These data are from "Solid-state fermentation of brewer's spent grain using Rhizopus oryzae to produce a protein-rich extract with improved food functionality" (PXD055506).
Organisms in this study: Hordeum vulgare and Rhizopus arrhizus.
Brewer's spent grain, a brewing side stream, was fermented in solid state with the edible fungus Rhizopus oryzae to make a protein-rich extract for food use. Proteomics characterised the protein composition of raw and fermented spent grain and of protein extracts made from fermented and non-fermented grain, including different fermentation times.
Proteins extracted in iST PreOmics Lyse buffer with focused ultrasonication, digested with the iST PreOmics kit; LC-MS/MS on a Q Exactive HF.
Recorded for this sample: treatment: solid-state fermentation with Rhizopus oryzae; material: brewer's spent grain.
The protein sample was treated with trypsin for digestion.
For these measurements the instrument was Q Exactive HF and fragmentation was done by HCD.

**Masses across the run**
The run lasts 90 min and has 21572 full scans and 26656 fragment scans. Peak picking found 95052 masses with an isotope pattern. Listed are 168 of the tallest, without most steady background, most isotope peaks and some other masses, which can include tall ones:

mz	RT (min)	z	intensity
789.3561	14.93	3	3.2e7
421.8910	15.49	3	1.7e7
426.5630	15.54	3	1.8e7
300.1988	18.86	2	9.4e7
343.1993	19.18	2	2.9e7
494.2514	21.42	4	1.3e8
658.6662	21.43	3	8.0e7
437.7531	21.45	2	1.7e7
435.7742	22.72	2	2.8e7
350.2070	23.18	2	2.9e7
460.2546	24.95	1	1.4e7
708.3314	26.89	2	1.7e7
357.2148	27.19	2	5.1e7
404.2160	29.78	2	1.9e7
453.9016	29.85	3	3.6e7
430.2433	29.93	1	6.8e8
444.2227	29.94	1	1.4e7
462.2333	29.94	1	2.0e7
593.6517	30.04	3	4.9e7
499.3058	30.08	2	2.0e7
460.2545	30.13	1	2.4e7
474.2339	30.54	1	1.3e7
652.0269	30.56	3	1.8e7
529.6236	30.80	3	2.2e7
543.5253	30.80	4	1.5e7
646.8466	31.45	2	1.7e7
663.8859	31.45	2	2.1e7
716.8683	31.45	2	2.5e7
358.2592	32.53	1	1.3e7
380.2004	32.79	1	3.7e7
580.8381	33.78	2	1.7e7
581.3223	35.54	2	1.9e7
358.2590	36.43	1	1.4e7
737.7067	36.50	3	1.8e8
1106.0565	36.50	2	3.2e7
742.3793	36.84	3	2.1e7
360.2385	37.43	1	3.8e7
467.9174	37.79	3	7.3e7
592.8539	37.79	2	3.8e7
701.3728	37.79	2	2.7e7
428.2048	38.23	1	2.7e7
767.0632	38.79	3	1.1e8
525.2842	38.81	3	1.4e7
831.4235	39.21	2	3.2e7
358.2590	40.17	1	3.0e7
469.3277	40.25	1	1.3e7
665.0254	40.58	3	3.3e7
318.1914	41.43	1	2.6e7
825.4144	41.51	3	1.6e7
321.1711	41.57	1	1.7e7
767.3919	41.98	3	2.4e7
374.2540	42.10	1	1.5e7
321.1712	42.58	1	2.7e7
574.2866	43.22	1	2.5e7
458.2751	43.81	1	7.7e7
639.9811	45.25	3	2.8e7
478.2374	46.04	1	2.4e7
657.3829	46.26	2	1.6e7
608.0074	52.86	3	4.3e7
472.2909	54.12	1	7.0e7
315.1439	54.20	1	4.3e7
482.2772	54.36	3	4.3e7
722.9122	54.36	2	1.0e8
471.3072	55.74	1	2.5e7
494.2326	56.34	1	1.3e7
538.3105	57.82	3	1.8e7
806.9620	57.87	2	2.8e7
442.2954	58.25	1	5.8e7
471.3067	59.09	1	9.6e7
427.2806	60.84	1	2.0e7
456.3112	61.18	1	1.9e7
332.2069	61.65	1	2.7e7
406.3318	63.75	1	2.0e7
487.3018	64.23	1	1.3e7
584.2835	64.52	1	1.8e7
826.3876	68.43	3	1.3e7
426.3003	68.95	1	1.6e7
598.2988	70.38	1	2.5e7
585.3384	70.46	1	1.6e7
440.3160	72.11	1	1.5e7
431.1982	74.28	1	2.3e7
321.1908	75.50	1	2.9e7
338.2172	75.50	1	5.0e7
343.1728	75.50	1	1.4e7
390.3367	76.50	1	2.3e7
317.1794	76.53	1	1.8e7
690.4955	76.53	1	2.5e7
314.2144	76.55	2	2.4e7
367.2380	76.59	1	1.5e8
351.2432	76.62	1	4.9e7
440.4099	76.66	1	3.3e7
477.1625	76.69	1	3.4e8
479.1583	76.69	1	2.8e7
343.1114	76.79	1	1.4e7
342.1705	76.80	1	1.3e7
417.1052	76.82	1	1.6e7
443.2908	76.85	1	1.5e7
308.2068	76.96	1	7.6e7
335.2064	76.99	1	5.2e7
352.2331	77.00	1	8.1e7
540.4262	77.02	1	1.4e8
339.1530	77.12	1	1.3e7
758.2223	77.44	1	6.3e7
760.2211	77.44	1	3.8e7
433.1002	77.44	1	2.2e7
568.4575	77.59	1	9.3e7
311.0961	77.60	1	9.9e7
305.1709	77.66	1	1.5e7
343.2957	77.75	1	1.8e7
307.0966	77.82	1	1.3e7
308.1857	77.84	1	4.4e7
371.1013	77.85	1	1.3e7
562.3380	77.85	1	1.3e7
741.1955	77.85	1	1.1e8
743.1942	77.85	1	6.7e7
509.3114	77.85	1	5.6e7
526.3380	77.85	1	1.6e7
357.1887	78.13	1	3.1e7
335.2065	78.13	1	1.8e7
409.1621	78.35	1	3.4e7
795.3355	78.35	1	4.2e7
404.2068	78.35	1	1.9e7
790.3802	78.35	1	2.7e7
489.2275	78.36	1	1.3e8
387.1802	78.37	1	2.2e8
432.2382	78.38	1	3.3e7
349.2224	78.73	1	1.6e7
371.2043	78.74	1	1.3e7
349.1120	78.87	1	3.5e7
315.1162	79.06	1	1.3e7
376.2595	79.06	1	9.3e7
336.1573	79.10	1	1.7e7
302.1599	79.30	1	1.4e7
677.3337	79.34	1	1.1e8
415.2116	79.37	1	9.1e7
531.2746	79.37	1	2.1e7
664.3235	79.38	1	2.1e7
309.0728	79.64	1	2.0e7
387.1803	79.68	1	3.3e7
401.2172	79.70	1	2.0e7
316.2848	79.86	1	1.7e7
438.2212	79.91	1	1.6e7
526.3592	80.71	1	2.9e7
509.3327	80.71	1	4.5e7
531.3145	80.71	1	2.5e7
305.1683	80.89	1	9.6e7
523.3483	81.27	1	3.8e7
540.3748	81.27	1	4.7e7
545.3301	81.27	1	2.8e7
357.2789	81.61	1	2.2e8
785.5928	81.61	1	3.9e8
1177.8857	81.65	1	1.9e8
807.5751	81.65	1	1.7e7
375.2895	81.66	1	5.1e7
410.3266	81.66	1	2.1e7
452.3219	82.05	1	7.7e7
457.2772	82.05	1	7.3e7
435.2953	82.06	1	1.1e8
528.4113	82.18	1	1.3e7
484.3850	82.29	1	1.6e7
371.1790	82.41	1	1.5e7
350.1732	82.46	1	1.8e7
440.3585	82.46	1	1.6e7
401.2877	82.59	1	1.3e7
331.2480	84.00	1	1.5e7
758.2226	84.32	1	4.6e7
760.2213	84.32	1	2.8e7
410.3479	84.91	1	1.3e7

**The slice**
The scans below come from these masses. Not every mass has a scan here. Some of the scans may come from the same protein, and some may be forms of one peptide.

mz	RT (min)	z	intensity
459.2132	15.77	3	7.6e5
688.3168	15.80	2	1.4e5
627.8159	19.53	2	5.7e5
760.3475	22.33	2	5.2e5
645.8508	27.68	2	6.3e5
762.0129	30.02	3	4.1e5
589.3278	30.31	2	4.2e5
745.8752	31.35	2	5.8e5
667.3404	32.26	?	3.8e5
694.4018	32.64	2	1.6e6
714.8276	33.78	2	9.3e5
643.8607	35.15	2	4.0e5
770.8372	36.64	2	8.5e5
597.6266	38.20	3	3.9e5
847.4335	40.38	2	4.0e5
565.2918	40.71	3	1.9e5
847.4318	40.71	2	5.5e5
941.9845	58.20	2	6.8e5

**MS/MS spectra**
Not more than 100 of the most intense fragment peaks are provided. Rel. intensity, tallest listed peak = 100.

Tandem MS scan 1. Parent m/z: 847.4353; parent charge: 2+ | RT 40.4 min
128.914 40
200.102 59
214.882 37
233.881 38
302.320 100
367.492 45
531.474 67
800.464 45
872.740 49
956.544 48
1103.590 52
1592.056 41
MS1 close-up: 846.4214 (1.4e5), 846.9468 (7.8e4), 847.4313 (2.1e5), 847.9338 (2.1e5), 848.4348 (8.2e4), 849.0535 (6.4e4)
Peak annotations:
y(7)+ 800.464
y(9)+ 956.544
y(10)+ 1103.590
b(2)+ 200.102
Peptide: AQYDIM[Oxidation]GVENIVVAR (fairly high, 90%)

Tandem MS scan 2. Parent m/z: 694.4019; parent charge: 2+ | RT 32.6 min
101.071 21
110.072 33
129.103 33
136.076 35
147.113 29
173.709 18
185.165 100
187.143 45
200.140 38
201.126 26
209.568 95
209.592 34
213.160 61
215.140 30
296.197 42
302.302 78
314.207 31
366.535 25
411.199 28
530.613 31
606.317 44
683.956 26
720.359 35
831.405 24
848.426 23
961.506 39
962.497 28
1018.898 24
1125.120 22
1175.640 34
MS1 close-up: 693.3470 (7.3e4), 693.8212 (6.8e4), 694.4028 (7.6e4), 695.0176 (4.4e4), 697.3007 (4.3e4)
Peak annotations:
y(1)+ 147.113
y(5)+ 606.317
y(6)+ 720.359
y(7)+ 848.426
y(8)+ 961.506
y(10)+ 1175.640
b(2)+ 213.160
b(3)+ 314.207
y(1)-H2O+ 129.103
y(7)-NH3+ 831.405
b(3)-H2O+ 296.197
a(2)+ 185.165
int. TI-CO 187.143
int. TI 215.140
int. QNPA 411.199
Imm-Q 101.071
Imm-Y 136.076
Peptide: IVTILQNPAQYK (high, 99%)

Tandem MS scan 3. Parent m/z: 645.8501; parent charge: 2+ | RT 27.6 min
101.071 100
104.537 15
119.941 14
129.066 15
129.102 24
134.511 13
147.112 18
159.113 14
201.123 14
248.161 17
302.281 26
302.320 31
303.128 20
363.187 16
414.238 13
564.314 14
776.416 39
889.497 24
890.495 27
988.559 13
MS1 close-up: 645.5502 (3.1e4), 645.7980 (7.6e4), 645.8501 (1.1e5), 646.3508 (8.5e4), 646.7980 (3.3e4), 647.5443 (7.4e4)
Peak annotations:
y(1)+ 147.112
y(2)+ 248.161
y(3)+ 363.187
y(7)+ 776.416
y(8)+ 889.497
y(9)+ 988.559
b(3)+ 303.128
y(1)-H2O+ 129.102
Imm-Q 101.071
Peptide: SSQVISNVLDTK (high, 99%)

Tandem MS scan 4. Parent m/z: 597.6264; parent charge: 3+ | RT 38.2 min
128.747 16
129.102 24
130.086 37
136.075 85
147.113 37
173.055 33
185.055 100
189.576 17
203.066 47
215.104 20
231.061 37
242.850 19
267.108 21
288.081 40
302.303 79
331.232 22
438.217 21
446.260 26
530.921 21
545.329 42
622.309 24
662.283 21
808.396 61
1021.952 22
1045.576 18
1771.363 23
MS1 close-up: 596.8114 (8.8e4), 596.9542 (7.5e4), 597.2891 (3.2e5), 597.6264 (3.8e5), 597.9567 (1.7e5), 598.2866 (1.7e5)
Peak annotations:
y(1)+ 147.113
y(3)+ 331.232
y(4)+ 446.260
y(5)+ 545.329
y(10)+ 1045.576
b(2)+ 231.061
y(1)-H2O+ 129.102
y(1)-NH3+ 130.086
a(2)+ 203.066
Peptide: DDFTEHLTTNAVDAIK isolated at M+1 (fairly high, 90%)

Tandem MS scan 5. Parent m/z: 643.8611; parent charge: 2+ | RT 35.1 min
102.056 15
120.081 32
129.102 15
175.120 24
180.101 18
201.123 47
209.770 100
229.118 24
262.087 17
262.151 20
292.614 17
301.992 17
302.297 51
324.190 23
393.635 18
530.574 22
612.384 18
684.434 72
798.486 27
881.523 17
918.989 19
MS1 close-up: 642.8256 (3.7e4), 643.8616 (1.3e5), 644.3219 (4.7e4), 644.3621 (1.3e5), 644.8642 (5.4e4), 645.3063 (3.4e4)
Peak annotations:
y(1)+ 175.120
y(2)+ 262.151
y(6)+ 684.434
y(7)+ 798.486
b(2)+ 229.118
y(8)-CH4SO+ 881.523
b(3)-H2O+ 324.190
a(1)+ 102.056
a(2)+ 201.123
int. M[Oxidation]N 262.087
Peptide: EVLM[Oxidation]NPLVISR (fairly high, 90%)

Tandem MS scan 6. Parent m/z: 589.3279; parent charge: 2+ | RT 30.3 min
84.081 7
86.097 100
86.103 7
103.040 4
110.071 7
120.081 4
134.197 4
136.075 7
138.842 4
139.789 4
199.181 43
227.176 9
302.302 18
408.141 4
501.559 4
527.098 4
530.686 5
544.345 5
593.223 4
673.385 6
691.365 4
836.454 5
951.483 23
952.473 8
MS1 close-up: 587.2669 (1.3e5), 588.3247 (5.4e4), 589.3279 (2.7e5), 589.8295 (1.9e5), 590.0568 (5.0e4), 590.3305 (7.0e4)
Peak annotations:
y(5)+ 544.345
y(6)+ 673.385
y(7)+ 836.454
y(8)+ 951.483
b(2)+ 227.176
a(2)+ 199.181
int. DYE 408.141
Imm-K-NH3 84.081
Imm-L/I 86.097
Imm-Y 136.075
Peptide: LIDYEGQVLK (fairly high, 90%)

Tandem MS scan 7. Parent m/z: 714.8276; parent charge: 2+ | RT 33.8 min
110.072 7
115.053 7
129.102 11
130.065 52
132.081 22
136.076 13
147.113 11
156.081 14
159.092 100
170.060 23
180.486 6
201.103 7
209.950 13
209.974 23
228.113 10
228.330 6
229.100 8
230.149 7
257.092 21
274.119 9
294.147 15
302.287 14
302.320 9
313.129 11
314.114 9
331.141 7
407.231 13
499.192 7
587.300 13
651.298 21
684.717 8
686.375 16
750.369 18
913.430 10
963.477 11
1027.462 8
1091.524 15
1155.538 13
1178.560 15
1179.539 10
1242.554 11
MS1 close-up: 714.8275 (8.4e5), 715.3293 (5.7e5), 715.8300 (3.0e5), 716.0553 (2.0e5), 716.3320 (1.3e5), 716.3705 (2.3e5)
Peak annotations:
y(1)+ 147.113
y(2)+ 294.147
y(3)+ 407.231
y(5)+ 651.298
y(6)+ 750.369
y(7)+ 913.430
y(8)+ 1027.462
y(10)+ 1155.538
y(11)+ 1242.554
b(2)+ 274.119
b(3)+ 331.141
y(1)-H2O+ 129.102
y(2)-CH4SO+ 230.149
y(5)-CH4SO+ 587.300
y(8)-CH4SO+ 963.477
y(11)-CH4SO+ 1178.560
b(3)-H2O+ 313.129
b(5)-NH3+ 499.192
Imm-Y 136.076
Imm-W 159.092
Peptide: WSGANYVDELM[Oxidation]K (high, 99%)

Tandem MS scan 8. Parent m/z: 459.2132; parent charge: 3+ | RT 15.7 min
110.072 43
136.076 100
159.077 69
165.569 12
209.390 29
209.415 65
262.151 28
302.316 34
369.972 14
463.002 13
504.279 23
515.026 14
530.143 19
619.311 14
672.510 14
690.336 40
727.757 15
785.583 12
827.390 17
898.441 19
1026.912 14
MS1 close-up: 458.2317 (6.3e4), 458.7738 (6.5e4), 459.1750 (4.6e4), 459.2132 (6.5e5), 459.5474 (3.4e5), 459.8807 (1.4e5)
Peak annotations:
y(2)+ 262.151
y(4)+ 504.279
y(5)+ 619.311
y(6)+ 690.336
y(7)+ 827.390
y(8)+ 898.441
a(2)+ 159.077
Imm-H 110.072
Imm-Y 136.076
Peptide: DAYQAHADIESR (high, 99%)

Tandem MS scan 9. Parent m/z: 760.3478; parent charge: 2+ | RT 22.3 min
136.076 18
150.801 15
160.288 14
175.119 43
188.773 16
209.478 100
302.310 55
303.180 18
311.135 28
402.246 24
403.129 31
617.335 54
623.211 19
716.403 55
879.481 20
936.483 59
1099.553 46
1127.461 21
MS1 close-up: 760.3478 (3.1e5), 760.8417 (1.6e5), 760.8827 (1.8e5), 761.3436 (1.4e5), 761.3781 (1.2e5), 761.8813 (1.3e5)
Peak annotations:
y(1)+ 175.119
y(2)+ 303.180
y(3)+ 402.246
y(5)+ 617.335
y(6)+ 716.403
y(7)+ 879.481
y(8)+ 936.483
y(9)+ 1099.553
b(4)-H2O+ 403.129
b(6)-H2O+ 623.211
Imm-Y 136.076
Peptide: ESGM[Oxidation]YGYVSQVQR (high, 99%)

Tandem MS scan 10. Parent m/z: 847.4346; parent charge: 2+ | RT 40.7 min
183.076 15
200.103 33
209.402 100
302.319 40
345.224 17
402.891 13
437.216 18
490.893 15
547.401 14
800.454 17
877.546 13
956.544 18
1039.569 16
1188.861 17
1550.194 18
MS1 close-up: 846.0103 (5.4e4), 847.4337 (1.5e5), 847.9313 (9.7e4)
Same precursor as scan 1 and at about the same time. Recurring here: scan 1's b(2)+, y(7)+ and y(9)+.
Peak annotations:
y(3)+ 345.224
y(7)+ 800.454
y(9)+ 956.544
b(2)+ 200.103
b(2)-NH3+ 183.076
Peptide: AQYDIM[Oxidation]GVENIVVAR (fairly high, 90%)

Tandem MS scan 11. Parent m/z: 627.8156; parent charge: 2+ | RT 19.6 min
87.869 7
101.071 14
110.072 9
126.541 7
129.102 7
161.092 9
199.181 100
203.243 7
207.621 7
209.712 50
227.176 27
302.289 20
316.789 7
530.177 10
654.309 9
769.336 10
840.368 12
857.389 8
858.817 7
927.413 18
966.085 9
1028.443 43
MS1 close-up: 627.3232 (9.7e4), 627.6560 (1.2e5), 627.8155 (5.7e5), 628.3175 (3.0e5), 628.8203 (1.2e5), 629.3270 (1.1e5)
Peak annotations:
y(5)+ 654.309
y(6)+ 769.336
y(7)+ 840.368
y(8)+ 927.413
y(9)+ 1028.443
b(2)+ 227.176
y(1)-H2O+ 129.102
a(2)+ 199.181
Imm-Q 101.071
Peptide: LITSADYEQSK (high, 99%)

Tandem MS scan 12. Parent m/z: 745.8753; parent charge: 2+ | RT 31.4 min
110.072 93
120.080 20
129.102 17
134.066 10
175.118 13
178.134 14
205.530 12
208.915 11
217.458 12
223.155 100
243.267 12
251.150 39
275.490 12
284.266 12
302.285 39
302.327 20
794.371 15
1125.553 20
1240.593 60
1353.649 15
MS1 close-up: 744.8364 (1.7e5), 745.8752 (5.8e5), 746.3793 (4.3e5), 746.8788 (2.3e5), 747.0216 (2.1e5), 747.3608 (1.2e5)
Peak annotations:
y(1)+ 175.118
y(8)+ 794.371
y(11)+ 1125.553
y(12)+ 1240.593
y(13)+ 1353.649
b(2)+ 251.150
a(2)+ 223.155
Imm-H 110.072
Imm-F 120.080
Peptide: HIDFALTSPYGGGR (fairly high, 90%)

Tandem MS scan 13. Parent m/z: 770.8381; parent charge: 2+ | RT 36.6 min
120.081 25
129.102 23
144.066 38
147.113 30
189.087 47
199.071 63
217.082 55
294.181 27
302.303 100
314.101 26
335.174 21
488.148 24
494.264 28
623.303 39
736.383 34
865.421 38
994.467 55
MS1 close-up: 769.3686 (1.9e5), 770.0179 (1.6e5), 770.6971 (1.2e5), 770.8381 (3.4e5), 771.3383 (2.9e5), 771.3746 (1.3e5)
Peak annotations:
y(1)+ 147.113
y(2)+ 294.181
y(4)+ 494.264
y(5)+ 623.303
y(6)+ 736.383
y(7)+ 865.421
y(8)+ 994.467
b(2)+ 217.082
y(1)-H2O+ 129.102
b(2)-H2O+ 199.071
b(3)-H2O+ 314.101
a(2)+ 189.087
Imm-F 120.081
Peptide: DTDSQEEIEEAFK (high, 99%)

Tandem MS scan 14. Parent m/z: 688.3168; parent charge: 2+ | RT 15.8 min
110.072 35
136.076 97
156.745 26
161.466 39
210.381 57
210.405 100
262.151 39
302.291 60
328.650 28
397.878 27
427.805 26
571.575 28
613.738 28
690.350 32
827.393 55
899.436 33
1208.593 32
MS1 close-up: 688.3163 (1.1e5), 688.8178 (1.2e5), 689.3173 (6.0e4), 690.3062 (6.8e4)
Same neutral mass as scan 8, in a different charge state and at about the same time. The peaks in common include that scan's y(2)+, y(6)+ and y(7)+.
Peak annotations:
y(2)+ 262.151
y(6)+ 690.350
y(7)+ 827.393
Imm-H 110.072
Imm-Y 136.076
Peptide: DAYQAHADIESR (fairly high, 90%)

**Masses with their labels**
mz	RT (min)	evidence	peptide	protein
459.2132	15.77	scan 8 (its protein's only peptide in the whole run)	DAYQAHADIESR	Probable quinone oxidoreductase (A0A9P7CA56) (rests on one peptide)
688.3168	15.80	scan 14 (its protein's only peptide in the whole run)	DAYQAHADIESR	Probable quinone oxidoreductase (A0A9P7CA56) (rests on one peptide)
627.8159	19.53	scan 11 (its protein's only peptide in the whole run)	LITSADYEQSK	Aldoketomutase (A0A9P7C4U1) (rests on one peptide)
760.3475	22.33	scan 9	ESGM[Oxidation]YGYVSQVQR	Isocitrate lyase (A0A9P7CDR4)
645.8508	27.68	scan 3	SSQVISNVLDTK	40S ribosomal protein S18 (A0A9P7C3E3)
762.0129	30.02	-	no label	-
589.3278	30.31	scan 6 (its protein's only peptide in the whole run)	LIDYEGQVLK	Uncharacterized protein (A0A9P6YF20) (rests on one peptide)
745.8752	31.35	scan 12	HIDFALTSPYGGGR	40S ribosomal protein S9 (A0A9P6XIL7)
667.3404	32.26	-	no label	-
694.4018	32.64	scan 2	IVTILQNPAQYK	40S ribosomal protein S18 (A0A9P7C3E3)
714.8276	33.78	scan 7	WSGANYVDELM[Oxidation]K	Isocitrate lyase (A0A9P7CDR4)
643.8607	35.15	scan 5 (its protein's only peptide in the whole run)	EVLM[Oxidation]NPLVISR	Actin-related protein 2/3 complex subunit 4 (A0A9P6XIA5) (rests on one peptide)
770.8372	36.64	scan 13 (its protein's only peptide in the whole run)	DTDSQEEIEEAFK	Calmodulin (A0A9P7C4V6) (rests on one peptide)
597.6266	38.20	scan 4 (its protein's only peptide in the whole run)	DDFTEHLTTNAVDAIK isolated at M+1	Phosphorylase kinase alphabeta (A0A9P6Y4J7) (rests on one peptide)
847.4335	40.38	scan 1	AQYDIM[Oxidation]GVENIVVAR	Isocitrate lyase (A0A9P7CDR4)
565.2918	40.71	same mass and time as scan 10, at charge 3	AQYDIM[Oxidation]GVENIVVAR	Isocitrate lyase (A0A9P7CDR4)
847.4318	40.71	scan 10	AQYDIM[Oxidation]GVENIVVAR	Isocitrate lyase (A0A9P7CDR4)
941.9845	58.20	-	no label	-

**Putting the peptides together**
- Scans 1, 7, 9 and 10: 3 peptides of Isocitrate lyase (G6F51_004119, A0A9P7CDR4). These scans cover residues 229-243, 471-483 and 498-509 of its 532 residues.
- Scans 2 and 3: 2 peptides of 40S ribosomal protein S18 (G6F51_000310, A0A9P7C3E3). These scans cover residues 69-80 and 97-108 of its 154 residues.